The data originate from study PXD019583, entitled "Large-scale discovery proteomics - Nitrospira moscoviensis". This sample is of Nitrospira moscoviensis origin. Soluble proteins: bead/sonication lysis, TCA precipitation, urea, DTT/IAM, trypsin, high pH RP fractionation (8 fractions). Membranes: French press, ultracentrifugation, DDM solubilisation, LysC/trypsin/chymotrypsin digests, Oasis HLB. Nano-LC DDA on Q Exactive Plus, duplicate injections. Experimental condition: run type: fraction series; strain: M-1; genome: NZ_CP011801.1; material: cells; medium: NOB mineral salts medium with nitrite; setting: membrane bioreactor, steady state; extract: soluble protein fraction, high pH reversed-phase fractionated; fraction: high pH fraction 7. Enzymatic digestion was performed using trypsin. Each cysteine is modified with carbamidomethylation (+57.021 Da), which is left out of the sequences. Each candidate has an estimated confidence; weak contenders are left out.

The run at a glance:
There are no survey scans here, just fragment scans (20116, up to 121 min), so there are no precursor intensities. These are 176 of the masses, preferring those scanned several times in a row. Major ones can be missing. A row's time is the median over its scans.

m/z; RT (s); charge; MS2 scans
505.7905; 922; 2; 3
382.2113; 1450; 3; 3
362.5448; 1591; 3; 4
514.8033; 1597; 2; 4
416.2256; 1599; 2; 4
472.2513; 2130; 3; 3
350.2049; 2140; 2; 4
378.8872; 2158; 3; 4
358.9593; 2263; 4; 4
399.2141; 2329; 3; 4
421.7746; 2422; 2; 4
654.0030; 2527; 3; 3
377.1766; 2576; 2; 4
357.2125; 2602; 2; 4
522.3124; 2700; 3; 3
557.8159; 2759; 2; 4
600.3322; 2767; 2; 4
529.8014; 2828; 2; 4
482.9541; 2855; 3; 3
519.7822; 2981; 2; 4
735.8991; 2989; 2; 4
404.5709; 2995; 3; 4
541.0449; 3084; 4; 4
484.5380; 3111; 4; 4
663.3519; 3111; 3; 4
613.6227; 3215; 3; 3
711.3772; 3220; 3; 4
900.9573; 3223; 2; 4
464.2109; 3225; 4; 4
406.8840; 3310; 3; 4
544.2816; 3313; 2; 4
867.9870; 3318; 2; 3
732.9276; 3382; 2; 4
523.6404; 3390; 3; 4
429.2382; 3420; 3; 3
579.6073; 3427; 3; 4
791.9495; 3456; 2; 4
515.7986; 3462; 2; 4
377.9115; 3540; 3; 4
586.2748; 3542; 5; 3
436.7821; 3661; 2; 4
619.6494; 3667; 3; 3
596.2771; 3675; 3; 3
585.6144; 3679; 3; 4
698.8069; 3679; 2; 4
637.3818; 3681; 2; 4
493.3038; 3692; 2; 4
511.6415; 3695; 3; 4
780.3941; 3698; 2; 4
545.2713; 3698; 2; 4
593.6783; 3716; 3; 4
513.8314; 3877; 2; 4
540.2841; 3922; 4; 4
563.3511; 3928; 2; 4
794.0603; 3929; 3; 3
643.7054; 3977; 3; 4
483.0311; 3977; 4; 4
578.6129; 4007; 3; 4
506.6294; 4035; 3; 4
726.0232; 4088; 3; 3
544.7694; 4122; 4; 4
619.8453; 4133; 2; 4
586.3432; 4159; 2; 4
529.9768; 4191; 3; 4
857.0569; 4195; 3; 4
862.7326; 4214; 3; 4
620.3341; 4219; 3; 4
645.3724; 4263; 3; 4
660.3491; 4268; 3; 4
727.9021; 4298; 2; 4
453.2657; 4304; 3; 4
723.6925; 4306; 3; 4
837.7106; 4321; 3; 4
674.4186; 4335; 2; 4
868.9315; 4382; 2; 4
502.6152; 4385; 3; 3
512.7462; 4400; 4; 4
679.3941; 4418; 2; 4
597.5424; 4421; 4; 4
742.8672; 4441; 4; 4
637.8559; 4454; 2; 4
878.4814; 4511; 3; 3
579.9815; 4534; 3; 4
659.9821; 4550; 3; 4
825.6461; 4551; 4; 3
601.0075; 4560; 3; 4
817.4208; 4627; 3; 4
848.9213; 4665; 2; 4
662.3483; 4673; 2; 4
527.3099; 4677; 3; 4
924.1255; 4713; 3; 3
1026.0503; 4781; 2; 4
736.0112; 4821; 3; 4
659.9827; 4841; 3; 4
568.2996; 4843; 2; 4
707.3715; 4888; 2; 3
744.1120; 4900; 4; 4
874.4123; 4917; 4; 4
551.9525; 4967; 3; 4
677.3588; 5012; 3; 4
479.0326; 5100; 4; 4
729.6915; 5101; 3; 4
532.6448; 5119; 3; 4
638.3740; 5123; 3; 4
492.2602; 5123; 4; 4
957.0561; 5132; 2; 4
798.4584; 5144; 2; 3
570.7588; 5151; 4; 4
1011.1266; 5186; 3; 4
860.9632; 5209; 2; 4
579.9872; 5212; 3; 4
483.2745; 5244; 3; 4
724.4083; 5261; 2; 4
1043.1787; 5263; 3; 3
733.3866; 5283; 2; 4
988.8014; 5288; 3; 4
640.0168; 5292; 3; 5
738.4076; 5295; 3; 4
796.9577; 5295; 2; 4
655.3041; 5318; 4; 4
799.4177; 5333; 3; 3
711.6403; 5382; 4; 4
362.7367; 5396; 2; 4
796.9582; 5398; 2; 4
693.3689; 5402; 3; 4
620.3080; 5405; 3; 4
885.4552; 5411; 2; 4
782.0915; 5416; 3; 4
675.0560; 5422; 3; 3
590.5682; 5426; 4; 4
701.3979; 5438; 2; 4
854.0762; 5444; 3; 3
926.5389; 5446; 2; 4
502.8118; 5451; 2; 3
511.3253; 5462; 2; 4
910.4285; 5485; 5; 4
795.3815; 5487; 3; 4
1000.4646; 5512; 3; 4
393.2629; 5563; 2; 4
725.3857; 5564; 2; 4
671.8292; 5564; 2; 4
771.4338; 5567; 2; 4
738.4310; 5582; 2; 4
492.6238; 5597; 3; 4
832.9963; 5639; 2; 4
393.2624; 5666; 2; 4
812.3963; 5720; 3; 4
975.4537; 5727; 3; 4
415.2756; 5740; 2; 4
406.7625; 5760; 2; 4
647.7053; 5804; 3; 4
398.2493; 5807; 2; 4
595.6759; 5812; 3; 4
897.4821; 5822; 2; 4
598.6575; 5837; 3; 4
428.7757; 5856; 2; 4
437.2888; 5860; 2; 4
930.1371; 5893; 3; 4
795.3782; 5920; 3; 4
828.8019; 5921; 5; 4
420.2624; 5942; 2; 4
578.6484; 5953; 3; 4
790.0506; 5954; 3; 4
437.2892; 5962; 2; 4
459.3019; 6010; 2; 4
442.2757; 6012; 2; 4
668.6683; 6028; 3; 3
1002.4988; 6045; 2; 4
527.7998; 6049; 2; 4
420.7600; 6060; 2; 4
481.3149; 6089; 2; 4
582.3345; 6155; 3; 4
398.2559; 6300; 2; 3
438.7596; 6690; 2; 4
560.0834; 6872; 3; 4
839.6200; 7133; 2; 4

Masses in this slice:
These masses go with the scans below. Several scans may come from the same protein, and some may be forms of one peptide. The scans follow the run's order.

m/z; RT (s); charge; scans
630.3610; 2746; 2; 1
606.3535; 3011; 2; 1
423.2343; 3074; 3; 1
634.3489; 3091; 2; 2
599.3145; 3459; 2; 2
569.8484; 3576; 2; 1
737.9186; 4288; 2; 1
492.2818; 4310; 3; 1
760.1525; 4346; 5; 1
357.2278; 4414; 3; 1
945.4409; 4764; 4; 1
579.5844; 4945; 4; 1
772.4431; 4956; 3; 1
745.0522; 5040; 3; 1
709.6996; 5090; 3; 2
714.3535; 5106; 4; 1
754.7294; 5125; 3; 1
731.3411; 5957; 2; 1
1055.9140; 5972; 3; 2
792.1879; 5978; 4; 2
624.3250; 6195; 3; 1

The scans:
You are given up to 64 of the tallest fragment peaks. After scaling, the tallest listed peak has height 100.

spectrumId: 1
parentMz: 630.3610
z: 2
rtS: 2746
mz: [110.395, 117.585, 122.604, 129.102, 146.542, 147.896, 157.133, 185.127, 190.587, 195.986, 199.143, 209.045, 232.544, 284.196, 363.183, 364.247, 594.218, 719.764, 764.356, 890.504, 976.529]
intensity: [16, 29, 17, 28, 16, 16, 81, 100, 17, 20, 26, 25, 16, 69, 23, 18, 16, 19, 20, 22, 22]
Proposed sequence: AIVVLTVSNTDK
Probability: 90%
From: ACT domain-containing protein (NITMOv2_2302, A0A0K2GCP3)
Matched peaks: 129.10 -> y1-H2O | 157.13 -> a2 | 185.13 -> b2 | 199.14 -> int VV | 284.20 -> b3 | 363.18 -> y3 | 976.53 -> y9

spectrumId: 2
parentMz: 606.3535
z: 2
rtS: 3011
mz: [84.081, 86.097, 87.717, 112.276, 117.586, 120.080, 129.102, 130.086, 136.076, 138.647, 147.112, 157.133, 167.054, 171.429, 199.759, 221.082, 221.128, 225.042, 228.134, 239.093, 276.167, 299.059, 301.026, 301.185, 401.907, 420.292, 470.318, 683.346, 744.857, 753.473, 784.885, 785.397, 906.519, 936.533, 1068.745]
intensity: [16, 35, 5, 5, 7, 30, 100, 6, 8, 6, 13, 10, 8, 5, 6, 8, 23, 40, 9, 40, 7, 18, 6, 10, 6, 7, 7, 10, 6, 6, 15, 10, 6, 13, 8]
Proposed sequence: not identified

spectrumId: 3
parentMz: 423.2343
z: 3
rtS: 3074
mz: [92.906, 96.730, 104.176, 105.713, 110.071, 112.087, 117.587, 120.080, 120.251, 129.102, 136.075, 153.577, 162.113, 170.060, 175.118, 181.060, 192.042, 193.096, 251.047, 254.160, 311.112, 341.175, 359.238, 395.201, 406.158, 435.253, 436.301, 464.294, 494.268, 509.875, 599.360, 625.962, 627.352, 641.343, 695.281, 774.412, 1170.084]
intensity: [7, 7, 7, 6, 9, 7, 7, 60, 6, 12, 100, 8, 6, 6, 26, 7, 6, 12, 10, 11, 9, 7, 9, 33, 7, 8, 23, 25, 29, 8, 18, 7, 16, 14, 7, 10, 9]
Proposed sequence: RPPLYFVGYR
Probability: 99%
From: DUF4261 domain-containing protein (NITMOv2_4327, A0A0K2GIA8)
Matched peaks: 112.09 -> imm(R-NH3) | 120.08 -> imm(F) | 136.08 -> imm(Y) | 175.12 -> y1 | 254.16 -> b2 | 395.20 -> y3 | 436.30 -> a4 | 464.29 -> b4 | 494.27 -> y4 | 599.36 -> a5 | 627.35 -> b5 | 641.34 -> y5

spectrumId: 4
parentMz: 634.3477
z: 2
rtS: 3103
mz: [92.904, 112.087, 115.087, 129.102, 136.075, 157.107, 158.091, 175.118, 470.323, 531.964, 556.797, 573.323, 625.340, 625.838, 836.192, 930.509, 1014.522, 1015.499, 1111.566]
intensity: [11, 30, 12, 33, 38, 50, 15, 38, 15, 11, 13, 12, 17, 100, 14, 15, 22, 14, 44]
Proposed sequence: RPPLYFVGYR
Probability: 90%
From: DUF4261 domain-containing protein (NITMOv2_4327, A0A0K2GIA8)
Matched peaks: 112.09 -> imm(R-NH3) | 136.08 -> imm(Y) | 157.11 -> y1-H2O | 158.09 -> y1-NH3 | 175.12 -> y1 | 625.34 -> precursor-H2O++ | 625.84 -> precursor-NH3++ | 930.51 -> b8 | 1014.52 -> y8

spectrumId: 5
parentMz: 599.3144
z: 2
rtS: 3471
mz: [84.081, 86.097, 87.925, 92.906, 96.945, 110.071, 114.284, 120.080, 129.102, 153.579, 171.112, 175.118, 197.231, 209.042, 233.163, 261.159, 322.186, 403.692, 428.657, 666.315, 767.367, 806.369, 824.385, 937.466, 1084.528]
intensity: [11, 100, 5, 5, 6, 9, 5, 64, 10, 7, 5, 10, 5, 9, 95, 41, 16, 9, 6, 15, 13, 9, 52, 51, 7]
Proposed sequence: IFLGTGTGEFR
Probability: 99%
From: VCBS repeat-containing protein (NITMOv2_0365, A0A0K2G745)
Matched peaks: 86.10 -> imm(L/I) | 120.08 -> imm(F) | 171.11 -> int LG | 175.12 -> y1 | 233.16 -> a2 | 261.16 -> b2 | 322.19 -> y2 | 403.69 -> y8-H2O++ | 666.32 -> y6 | 767.37 -> y7 | 806.37 -> y8-H2O | 824.39 -> y8 | 937.47 -> y9 | 1084.53 -> y10

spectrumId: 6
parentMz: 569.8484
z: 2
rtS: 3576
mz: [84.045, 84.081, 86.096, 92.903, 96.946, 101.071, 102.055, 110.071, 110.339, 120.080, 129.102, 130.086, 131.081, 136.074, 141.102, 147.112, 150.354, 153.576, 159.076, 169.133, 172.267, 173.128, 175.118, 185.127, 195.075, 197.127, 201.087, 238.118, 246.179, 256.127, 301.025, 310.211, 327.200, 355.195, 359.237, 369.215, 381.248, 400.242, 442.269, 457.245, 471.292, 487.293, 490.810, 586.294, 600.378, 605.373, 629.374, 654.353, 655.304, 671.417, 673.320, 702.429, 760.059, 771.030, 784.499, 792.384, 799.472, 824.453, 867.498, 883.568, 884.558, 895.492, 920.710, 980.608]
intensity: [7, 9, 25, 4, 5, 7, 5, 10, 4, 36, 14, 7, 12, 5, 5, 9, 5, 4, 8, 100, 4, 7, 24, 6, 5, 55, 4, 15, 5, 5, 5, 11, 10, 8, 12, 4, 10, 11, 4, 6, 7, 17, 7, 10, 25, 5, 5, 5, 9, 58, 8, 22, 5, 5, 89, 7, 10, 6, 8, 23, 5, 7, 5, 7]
Proposed sequence: ASPVLAIQALR
Probability: 99%
From: Polymerase beta nucleotidyltransferase domain-containing protein (NITMOv2_2741, A0A0K2GDX1)
Matched peaks: 84.05 -> imm(Q-NH3) | 86.10 -> imm(L/I) | 101.07 -> imm(Q) | 131.08 -> a2 | 159.08 -> b2 | 175.12 -> y1 | 238.12 -> b3-H2O | 256.13 -> b3 | 310.21 -> int PVL | 327.20 -> a4 | 355.20 -> b4 | 359.24 -> y3 | 381.25 -> int PVLA | 487.29 -> y4 | 490.81 -> y9++ | 600.38 -> y5 | 671.42 -> y6 | 784.50 -> y7 | 883.57 -> y8 | 980.61 -> y9

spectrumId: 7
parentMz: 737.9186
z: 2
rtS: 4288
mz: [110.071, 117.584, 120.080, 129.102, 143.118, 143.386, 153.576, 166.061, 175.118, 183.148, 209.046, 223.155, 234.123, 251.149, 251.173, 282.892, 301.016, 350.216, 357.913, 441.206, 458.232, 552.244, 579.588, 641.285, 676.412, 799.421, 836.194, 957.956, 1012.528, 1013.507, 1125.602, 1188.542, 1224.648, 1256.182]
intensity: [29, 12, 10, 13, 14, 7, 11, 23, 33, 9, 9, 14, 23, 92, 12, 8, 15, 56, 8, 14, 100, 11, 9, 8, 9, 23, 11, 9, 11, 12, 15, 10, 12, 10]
Proposed sequence: LHVLNVLLDPADR
Probability: 99%
From: Pyruvate decarboxylase (cfp, A0A0K2GF34)
Matched peaks: 110.07 -> imm(H) | 175.12 -> y1 | 223.16 -> a2 | 251.15 -> b2 | 350.22 -> b3 | 441.21 -> y4-NH3 | 458.23 -> y4 | 676.41 -> b6 | 799.42 -> y7 | 1012.53 -> y9 | 1125.60 -> y10

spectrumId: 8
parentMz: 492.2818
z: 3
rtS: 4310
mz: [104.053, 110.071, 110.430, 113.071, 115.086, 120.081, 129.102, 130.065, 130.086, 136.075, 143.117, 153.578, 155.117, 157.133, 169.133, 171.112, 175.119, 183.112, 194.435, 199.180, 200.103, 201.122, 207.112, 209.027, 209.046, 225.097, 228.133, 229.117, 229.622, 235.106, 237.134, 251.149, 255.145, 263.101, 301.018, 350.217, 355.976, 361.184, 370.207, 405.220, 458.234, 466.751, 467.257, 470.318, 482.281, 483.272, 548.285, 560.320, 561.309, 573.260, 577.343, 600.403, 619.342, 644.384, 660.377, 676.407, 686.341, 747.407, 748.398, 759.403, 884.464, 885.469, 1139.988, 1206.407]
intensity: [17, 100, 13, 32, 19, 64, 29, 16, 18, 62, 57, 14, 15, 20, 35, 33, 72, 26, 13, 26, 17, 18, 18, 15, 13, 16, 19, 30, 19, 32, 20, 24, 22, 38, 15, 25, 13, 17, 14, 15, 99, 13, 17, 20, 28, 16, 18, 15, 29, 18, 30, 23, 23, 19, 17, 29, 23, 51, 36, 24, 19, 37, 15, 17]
Same neutral mass as scan 7, in a different charge state and at about the same time. The peaks in common include scan 7's b2, b3, b6, y1 and y4.
Proposed sequence: LHVLNVLLDPADR
Probability: 99%
From: Pyruvate decarboxylase (cfp, A0A0K2GF34)
Matched peaks: 110.07 -> imm(H) | 175.12 -> y1 | 229.62 -> y4++ | 251.15 -> b2 | 350.22 -> b3 | 361.18 -> y3 | 458.23 -> y4 | 560.32 -> b5-NH3 | 573.26 -> y5 | 577.34 -> b5 | 676.41 -> b6 | 686.34 -> y6

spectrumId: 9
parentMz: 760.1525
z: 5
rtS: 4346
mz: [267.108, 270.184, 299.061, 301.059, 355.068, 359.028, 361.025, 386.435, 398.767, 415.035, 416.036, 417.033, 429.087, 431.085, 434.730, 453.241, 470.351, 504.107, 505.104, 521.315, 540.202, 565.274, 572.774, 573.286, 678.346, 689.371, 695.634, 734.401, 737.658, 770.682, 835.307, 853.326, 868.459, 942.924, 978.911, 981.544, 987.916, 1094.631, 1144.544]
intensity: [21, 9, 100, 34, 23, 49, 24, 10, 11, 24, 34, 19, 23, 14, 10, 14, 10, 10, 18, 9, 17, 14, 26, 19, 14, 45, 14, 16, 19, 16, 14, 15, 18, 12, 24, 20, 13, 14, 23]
Proposed sequence: HEEGSPESWQATHGPWSAHVVMPLPMTHVADVM[+15.9949]K as its M+2 isotope
Probability: 55%
From: DUF4261 domain-containing protein (NITMOv2_4327, A0A0K2GIA8), if the peptide is right
Matched peaks: 267.11 -> b2 | 540.20 -> b5 | 572.77 -> y10++ | 678.35 -> y6 | 737.66 -> b20+++ | 770.68 -> b21+++ | 853.33 -> b8 | 978.91 -> b18-H2O++ | 987.92 -> b18++ | 1144.54 -> y10

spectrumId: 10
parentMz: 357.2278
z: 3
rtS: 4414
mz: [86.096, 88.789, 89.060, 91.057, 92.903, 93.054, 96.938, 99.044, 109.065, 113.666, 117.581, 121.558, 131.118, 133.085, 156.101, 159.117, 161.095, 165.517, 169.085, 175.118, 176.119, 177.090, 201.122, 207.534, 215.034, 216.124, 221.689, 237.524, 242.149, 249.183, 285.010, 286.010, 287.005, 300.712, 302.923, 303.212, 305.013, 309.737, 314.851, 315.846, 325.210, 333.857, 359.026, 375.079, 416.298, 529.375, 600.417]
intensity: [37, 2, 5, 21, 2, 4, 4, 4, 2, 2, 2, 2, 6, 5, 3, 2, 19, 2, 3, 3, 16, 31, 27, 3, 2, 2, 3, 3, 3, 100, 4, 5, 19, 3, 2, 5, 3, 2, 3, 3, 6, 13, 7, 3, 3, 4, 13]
Proposed sequence: DLLQALLKR
Probability: 99%
From: Putative Guanyl-specific ribonuclease Sa3 (NITMOv2_4608, A0A0K2GJ64)
Matched peaks: 86.10 -> imm(L/I) | 175.12 -> y1 | 201.12 -> a2 | 300.71 -> y5++ | 303.21 -> y2 | 416.30 -> y3 | 529.38 -> y4 | 600.42 -> y5

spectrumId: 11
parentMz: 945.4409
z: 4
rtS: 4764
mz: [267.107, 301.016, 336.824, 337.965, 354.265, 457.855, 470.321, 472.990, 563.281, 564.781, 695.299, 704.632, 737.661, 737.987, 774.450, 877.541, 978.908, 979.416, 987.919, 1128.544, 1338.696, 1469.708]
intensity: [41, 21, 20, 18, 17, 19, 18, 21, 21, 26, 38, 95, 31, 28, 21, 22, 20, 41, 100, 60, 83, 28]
Proposed sequence: HEEGSPESWQATHGPWSAHVVMPLPMTHVADVMK
Probability: 60%
From: DUF4261 domain-containing protein (NITMOv2_4327, A0A0K2GIA8), if the peptide is right
Matched peaks: 267.11 -> b2 | 563.28 -> y5 | 564.78 -> y10++ | 704.63 -> b19+++ | 737.66 -> b20+++ | 978.91 -> b18-H2O++ | 979.42 -> b18-NH3++ | 987.92 -> b18++ | 1128.54 -> y10 | 1338.70 -> y12 | 1469.71 -> y13

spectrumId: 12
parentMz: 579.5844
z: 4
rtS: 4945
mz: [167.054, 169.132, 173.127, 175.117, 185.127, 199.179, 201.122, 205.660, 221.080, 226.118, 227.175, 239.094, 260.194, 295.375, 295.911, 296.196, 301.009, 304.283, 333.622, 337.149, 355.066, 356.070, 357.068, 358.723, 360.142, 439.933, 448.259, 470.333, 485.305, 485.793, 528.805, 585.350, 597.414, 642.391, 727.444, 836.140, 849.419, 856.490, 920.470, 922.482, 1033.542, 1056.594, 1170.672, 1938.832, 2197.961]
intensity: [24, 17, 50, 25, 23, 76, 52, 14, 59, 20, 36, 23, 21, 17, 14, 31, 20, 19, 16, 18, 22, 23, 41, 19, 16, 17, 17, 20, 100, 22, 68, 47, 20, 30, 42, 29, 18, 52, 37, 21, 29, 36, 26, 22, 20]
Proposed sequence: IKFTEETALILSLENKPGALK
Probability: 90%
From: ACT domain-containing protein (NITMOv2_2302, A0A0K2GCP3)
Matched peaks: 226.12 -> int PGA | 260.19 -> y2 | 485.31 -> y5 | 528.81 -> y10++ | 585.35 -> y11++ | 727.44 -> y7 | 849.42 -> b7 | 856.49 -> y8 | 920.47 -> b8 | 1033.54 -> b9 | 1056.59 -> y10

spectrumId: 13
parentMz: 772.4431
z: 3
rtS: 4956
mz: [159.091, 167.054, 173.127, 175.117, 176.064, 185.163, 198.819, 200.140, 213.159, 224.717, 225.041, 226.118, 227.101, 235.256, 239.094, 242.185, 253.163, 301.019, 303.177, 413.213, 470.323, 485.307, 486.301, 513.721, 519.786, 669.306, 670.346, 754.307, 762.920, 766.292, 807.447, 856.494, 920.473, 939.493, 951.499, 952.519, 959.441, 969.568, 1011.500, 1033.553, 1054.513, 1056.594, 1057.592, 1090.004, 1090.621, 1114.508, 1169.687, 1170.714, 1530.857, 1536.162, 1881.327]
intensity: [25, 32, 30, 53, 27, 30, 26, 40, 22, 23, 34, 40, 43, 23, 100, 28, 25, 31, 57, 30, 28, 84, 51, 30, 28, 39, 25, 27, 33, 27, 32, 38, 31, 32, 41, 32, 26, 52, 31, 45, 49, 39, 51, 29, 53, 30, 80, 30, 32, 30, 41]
Same neutral mass as scan 12, in a different charge state and at about the same time. Recurring here: that scan's b8, b9, y5, y8 and y10.
Proposed sequence: IKFTEETALILSLENKPGALK
Probability: 90%
From: ACT domain-containing protein (NITMOv2_2302, A0A0K2GCP3)
Matched peaks: 226.12 -> int PGA | 242.19 -> b2 | 485.31 -> y5 | 856.49 -> y8 | 920.47 -> b8 | 969.57 -> y9 | 1033.55 -> b9 | 1056.59 -> y10 | 1057.59 -> y10 isotope | 1169.69 -> y11

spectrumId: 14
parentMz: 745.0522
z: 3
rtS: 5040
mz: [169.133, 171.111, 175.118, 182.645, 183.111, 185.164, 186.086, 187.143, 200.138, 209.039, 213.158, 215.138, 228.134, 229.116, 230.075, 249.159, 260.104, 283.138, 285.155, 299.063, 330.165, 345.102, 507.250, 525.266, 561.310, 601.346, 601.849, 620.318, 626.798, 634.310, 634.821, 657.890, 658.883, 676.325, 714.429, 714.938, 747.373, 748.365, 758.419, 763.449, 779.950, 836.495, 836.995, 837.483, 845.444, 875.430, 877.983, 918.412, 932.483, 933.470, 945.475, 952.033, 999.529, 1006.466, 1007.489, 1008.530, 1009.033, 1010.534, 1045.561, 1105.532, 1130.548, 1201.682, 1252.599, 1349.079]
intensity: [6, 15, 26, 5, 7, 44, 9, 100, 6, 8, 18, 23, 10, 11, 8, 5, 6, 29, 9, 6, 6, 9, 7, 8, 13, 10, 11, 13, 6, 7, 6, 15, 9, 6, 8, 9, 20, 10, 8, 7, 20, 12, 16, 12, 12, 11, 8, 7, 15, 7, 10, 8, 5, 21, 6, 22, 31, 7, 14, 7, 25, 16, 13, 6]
Proposed sequence: LVEPGQLEIFVMQADGSNKR as its M+2 isotope
Probability: 99%
From: TolB protein (NITMOv2_4438, A0A0K2GJK9)
Matched peaks: 175.12 -> y1 | 185.16 -> a2 | 213.16 -> b2 | 283.14 -> int PGQ | 525.27 -> int PGQLE | 561.31 -> y5 | 626.80 -> y11++ | 676.33 -> y6 | 747.37 -> y7 | 875.43 -> y8 | 945.48 -> y17++ | 1006.47 -> y9 | 1105.53 -> y10 | 1252.60 -> y11

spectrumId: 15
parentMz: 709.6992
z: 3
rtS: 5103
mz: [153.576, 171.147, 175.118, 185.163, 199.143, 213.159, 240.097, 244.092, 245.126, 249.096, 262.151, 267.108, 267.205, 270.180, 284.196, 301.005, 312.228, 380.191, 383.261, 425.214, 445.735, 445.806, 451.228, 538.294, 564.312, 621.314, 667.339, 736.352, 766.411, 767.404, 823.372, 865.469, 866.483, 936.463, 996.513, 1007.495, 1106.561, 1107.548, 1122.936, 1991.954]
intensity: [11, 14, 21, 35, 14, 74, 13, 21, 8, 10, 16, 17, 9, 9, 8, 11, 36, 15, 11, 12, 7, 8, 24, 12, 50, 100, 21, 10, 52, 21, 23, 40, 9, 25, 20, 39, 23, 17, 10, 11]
Proposed sequence: EHIALPVNEQMVVELYSR
Probability: 99%
From: Small ribosomal subunit protein uS4 (rpsD, A0A0K2G9P3)
Matched peaks: 171.15 -> int VV-CO | 175.12 -> y1 | 199.14 -> int VV | 244.09 -> int NE | 245.13 -> y2-NH3 | 249.10 -> b2-H2O | 262.15 -> y2 | 267.11 -> b2 | 380.19 -> b3 | 425.21 -> y3 | 451.23 -> b4 | 538.29 -> y4 | 564.31 -> b5 | 667.34 -> y5 | 766.41 -> y6 | 865.47 -> y7 | 996.51 -> y8 | 1106.56 -> y9-H2O | 1107.55 -> y9-NH3
Likely co-fragmented peptide: VLVVAISDPFMAR (2+, m/z 709.39): 213.16 -> b2 | 312.23 -> b3 | 621.31 -> y5 | 823.37 -> y7 | 936.46 -> y8 | 1007.50 -> y9

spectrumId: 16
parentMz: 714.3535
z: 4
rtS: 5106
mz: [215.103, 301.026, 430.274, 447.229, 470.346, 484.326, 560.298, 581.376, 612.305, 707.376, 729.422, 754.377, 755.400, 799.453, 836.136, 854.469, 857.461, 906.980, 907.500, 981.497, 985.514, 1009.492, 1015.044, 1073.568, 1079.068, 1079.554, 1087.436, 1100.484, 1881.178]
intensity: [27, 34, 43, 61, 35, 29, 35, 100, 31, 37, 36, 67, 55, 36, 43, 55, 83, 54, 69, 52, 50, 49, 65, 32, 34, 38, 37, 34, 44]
Proposed sequence: DVFGFMESQVSAERPHAHVIADIAAR as its M+1 isotope
Probability: 55%
Could also be: DVFGFMESQ[+0.9840]VSAERPHAHVIADIAAR, 5%
Deamidation and a 13C precursor both add about 1 Da.
From: ornithine cyclodeaminase (NITMOv2_0476, A0A0K2G8K6), if the peptide is right
Matched peaks for the first candidate: 215.10 -> b2 | 430.27 -> y4 | 729.42 -> y7 | 857.46 -> y16++ | 906.98 -> y17++ | 1079.07 -> y20++

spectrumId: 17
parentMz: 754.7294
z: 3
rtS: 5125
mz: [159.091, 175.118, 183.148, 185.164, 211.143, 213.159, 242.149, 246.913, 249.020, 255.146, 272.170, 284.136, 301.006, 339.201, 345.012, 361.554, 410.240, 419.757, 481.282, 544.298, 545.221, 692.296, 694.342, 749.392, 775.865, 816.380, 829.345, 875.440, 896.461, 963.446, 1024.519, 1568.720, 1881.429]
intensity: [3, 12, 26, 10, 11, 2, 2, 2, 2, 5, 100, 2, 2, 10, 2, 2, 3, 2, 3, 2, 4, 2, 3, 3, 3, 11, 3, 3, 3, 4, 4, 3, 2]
Proposed sequence: LVPIQAALQEVHFPSSGTDPR
Probability: 90%
From: ATP-dependent DNA helicase RecG (recG, A0A0K2G9Y6)
Matched peaks: 175.12 -> y1 | 183.15 -> int PI-CO | 185.16 -> a2 | 211.14 -> int PI | 213.16 -> b2 | 242.15 -> int IQ | 255.15 -> y2-NH3 | 272.17 -> y2 | 339.20 -> int PIQ | 410.24 -> int PIQA | 545.22 -> int PSSGTD | 816.38 -> y8 | 963.45 -> y9

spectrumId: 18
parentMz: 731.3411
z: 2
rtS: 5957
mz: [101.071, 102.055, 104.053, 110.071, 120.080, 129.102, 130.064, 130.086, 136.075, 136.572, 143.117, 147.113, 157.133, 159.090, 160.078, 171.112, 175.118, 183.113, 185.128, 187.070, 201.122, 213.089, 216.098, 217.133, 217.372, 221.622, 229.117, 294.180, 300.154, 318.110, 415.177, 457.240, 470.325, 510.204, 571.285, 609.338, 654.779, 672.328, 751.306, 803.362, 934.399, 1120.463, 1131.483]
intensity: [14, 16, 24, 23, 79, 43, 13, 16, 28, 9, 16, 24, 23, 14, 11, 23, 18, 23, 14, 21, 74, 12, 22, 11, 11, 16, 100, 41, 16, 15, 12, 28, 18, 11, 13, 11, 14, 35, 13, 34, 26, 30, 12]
Proposed sequence: IDIGEMMTNYFK
Probability: 99%
From: Cytochrome c (NITMOv2_2277, A0A0K2GCL8)
Matched peaks: 102.06 -> imm(E) | 104.05 -> imm(M) | 120.08 -> imm(F) | 129.10 -> y1-H2O | 130.09 -> y1-NH3 | 136.08 -> imm(Y) | 143.12 -> int IG-CO | 147.11 -> y1 | 171.11 -> int IG | 187.07 -> int GE | 201.12 -> a2 | 216.10 -> int TN | 229.12 -> b2 | 294.18 -> y2 | 300.15 -> int IGE | 318.11 -> int GEM | 415.18 -> int DIGE | 457.24 -> y3 | 571.29 -> y4 | 672.33 -> y5 | 803.36 -> y6 | 934.40 -> y7 | 1120.46 -> y9

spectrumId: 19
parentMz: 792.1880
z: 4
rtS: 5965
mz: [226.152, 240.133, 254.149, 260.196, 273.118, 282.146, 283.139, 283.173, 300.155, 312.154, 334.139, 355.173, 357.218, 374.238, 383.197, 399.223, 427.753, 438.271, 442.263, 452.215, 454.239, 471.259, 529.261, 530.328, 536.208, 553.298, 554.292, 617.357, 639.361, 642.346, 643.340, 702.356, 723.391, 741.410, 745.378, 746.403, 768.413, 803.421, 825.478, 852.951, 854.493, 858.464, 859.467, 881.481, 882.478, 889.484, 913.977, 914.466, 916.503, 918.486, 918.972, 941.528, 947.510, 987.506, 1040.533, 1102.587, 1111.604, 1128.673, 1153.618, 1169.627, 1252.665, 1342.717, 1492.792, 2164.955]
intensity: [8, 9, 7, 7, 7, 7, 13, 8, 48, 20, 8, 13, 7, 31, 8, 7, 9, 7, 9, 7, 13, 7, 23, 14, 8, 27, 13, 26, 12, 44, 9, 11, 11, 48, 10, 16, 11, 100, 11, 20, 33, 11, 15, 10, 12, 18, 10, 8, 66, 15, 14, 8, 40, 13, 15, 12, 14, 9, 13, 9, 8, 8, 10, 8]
Proposed sequence: PTTTQLVISGQSKPGVLADVASVLGESGVNIK
Probability: 90%
From: ACT domain-containing protein (NITMOv2_2302, A0A0K2GCP3)
Matched peaks: 226.15 -> int KP | 254.15 -> int PGV | 260.20 -> y2 | 273.12 -> int SGQ | 282.15 -> b3-H2O | 283.17 -> int KPG | 300.16 -> b3 | 374.24 -> y3 | 399.22 -> int VLAD | 438.27 -> int PGVLA | 442.26 -> int TQLV | 529.26 -> b5 | 530.33 -> y5 | 553.30 -> int PGVLAD | 617.36 -> y6 | 642.35 -> b6 | 723.39 -> y22+++ | 741.41 -> b7 | 746.40 -> y7 | 803.42 -> y8 | 854.49 -> b8 | 881.48 -> b18-NH3++ | 916.50 -> y9 | 941.53 -> b9 | 947.51 -> b19++

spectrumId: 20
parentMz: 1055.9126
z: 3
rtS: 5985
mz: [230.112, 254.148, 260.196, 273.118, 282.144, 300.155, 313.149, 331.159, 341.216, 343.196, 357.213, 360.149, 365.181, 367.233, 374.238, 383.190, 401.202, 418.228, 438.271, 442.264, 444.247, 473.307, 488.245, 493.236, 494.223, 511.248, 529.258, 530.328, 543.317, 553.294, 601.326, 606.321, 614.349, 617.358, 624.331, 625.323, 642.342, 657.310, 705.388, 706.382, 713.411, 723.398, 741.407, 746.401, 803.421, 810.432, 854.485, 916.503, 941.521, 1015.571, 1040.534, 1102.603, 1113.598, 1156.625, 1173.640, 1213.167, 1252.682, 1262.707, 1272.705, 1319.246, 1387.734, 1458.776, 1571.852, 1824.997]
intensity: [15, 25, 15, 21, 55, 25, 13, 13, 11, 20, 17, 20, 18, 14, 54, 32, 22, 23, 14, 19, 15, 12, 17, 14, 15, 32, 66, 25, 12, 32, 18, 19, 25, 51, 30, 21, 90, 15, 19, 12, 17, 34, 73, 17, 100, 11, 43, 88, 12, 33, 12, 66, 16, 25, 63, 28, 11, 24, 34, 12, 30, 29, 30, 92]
The same neutral mass as scan 19, in a different charge state and at about the same time. Recurring here: scan 19's b9, y2, y3, y5, y6, y7, y8 and y9.
Proposed sequence: PTTTQLVISGQSKPGVLADVASVLGESGVNIK
Probability: 99%
From: ACT domain-containing protein (NITMOv2_2302, A0A0K2GCP3)
Matched peaks: 230.11 -> int TQ | 254.15 -> int PGV | 260.20 -> y2 | 273.12 -> int SGQ | 282.14 -> b3-H2O | 300.16 -> b3 | 313.15 -> int TTQ-H2O | 331.16 -> int TTQ | 341.22 -> int QLV | 343.20 -> int TQL | 357.21 -> y3-NH3 | 360.15 -> int SGQS | 367.23 -> int PGVL | 374.24 -> y3 | 383.19 -> b4-H2O | 401.20 -> b4 | 438.27 -> int PGVLA | 442.26 -> int TQLV | 473.31 -> y4 | 511.25 -> b5-H2O | 529.26 -> b5 | 530.33 -> y5 | 553.29 -> int PGVLAD | 614.35 -> a6 | 617.36 -> y6 | 624.33 -> b6-H2O | 625.32 -> b6-NH3 | 642.34 -> b6 | 713.41 -> a7 | 723.40 -> b7-H2O | 741.41 -> b7 | 746.40 -> y7 | 803.42 -> y8 | 854.49 -> b8 | 916.50 -> y9 | 941.52 -> b9 | 1015.57 -> y10 | 1102.60 -> y11 | 1156.63 -> y24++ | 1173.64 -> y12 | 1213.17 -> y25++ | 1262.71 -> y26++ | 1272.71 -> y13 | 1319.25 -> y27++ | 1387.73 -> y14 | 1458.78 -> y15 | 1571.85 -> y16 | 1825.00 -> y19

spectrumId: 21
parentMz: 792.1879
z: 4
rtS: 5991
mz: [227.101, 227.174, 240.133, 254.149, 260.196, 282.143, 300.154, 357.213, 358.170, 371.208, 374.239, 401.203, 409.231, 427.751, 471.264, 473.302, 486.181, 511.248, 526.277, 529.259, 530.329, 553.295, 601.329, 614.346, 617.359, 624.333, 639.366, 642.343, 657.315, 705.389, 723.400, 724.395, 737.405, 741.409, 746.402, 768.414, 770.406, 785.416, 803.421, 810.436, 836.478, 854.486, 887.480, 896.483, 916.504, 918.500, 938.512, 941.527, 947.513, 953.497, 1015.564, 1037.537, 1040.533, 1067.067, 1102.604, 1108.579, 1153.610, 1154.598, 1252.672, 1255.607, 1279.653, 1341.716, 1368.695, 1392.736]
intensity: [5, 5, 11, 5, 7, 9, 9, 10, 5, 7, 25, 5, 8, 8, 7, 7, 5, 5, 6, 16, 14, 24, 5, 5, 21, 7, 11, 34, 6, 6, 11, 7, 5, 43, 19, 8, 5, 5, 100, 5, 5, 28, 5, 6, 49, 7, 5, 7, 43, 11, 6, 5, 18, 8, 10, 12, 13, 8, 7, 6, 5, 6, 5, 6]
Same precursor as scan 19 and at about the same time. Recurring here: that scan's y2, y3, y5, y6, y7, y8, y9 and y22+++.
Proposed sequence: PTTTQLVISGQSKPGVLADVASVLGESGVNIK
Probability: 99%
From: ACT domain-containing protein (NITMOv2_2302, A0A0K2GCP3)
Matched peaks: 254.15 -> int PGV | 260.20 -> y2 | 282.14 -> b3-H2O | 300.15 -> b3 | 357.21 -> y3-NH3 | 358.17 -> int SGVN | 374.24 -> y3 | 401.20 -> b4 | 473.30 -> y4 | 511.25 -> b5-H2O | 529.26 -> b5 | 530.33 -> y5 | 553.30 -> int PGVLAD | 614.35 -> a6 | 617.36 -> y6 | 624.33 -> b6-H2O | 642.34 -> b6 | 723.40 -> y22+++ | 741.41 -> b7 | 746.40 -> y7 | 785.42 -> y8-H2O | 803.42 -> y8 | 836.48 -> b8-H2O | 854.49 -> b8 | 916.50 -> y9 | 938.51 -> b19-H2O++ | 941.53 -> b9 | 947.51 -> b19++ | 1015.56 -> y10 | 1067.07 -> b22-H2O++ | 1102.60 -> y11 | 1341.72 -> b13

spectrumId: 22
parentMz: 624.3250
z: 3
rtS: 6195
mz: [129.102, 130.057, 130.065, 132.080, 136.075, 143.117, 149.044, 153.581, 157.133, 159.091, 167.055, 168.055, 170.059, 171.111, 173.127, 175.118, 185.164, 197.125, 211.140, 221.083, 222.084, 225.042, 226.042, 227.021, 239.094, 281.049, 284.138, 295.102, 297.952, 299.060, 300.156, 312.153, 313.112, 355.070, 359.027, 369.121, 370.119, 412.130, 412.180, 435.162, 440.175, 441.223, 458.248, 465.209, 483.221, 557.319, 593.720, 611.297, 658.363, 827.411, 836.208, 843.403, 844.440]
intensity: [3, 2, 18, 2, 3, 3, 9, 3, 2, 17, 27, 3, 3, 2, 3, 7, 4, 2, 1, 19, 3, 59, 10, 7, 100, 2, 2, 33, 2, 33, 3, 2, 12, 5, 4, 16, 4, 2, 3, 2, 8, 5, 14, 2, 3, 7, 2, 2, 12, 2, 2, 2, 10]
Proposed sequence: VGIETVEDALWTVPWR
Probability: 90%
From: ATP-dependent DNA helicase RecG (recG, A0A0K2G9Y6)
Matched peaks: 129.10 -> a2 | 159.09 -> imm(W) | 175.12 -> y1 | 441.22 -> y3-NH3 | 458.25 -> y3 | 557.32 -> y4 | 658.36 -> y5 | 827.41 -> y6-NH3 | 843.40 -> b8 | 844.44 -> y6

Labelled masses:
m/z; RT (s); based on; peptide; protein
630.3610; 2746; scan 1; AIVVLTVSNTDK; ACT domain-containing protein (A0A0K2GCP3)
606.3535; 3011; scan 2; unknown; -
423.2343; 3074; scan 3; RPPLYFVGYR; DUF4261 domain-containing protein (A0A0K2GIA8)
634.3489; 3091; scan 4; RPPLYFVGYR; DUF4261 domain-containing protein (A0A0K2GIA8)
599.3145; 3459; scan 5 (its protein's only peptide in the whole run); IFLGTGTGEFR; VCBS repeat-containing protein (A0A0K2G745) (rests on one peptide)
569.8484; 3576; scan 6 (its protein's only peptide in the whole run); ASPVLAIQALR; Polymerase beta nucleotidyltransferase domain-containing protein (A0A0K2GDX1) (rests on one peptide)
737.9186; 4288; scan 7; LHVLNVLLDPADR; cfp
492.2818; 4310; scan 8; LHVLNVLLDPADR; cfp
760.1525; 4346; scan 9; HEEGSPESWQATHGPWSAHVVMPLPMTHVADVM[+15.9949]K as its M+2 isotope (uncertain); DUF4261 domain-containing protein (A0A0K2GIA8), if the peptide is right
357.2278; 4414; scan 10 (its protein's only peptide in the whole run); DLLQALLKR; Putative Guanyl-specific ribonuclease Sa3 (A0A0K2GJ64) (rests on one peptide)
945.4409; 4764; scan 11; HEEGSPESWQATHGPWSAHVVMPLPMTHVADVMK (uncertain); DUF4261 domain-containing protein (A0A0K2GIA8), if the peptide is right
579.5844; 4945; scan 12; IKFTEETALILSLENKPGALK; ACT domain-containing protein (A0A0K2GCP3)
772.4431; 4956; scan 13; IKFTEETALILSLENKPGALK; ACT domain-containing protein (A0A0K2GCP3)
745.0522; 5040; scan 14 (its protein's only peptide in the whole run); LVEPGQLEIFVMQADGSNKR as its M+2 isotope; TolB protein (A0A0K2GJK9) (rests on one peptide)
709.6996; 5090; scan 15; EHIALPVNEQMVVELYSR; rpsD
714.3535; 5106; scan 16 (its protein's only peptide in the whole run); DVFGFMESQVSAERPHAHVIADIAAR as its M+1 isotope (uncertain); ornithine cyclodeaminase (A0A0K2G8K6), if the peptide is right (rests on one peptide)
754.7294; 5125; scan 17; LVPIQAALQEVHFPSSGTDPR; recG
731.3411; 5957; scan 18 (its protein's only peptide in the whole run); IDIGEMMTNYFK; Cytochrome c (A0A0K2GCL8) (rests on one peptide)
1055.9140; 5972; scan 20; PTTTQLVISGQSKPGVLADVASVLGESGVNIK; ACT domain-containing protein (A0A0K2GCP3)
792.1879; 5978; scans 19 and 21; PTTTQLVISGQSKPGVLADVASVLGESGVNIK; ACT domain-containing protein (A0A0K2GCP3)
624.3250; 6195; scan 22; VGIETVEDALWTVPWR; recG

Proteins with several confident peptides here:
- Scans 1, 12, 13, 19, 20 and 21: 3 peptides of ACT domain-containing protein (NITMOv2_2302, A0A0K2GCP3). These scans cover residues 2-33, 65-85 and 112-123 of its 136 residues.
- Scans 17 and 22: 2 peptides of ATP-dependent DNA helicase RecG (recG, A0A0K2G9Y6). These scans cover residues 145-160 and 315-335 of its 832 residues.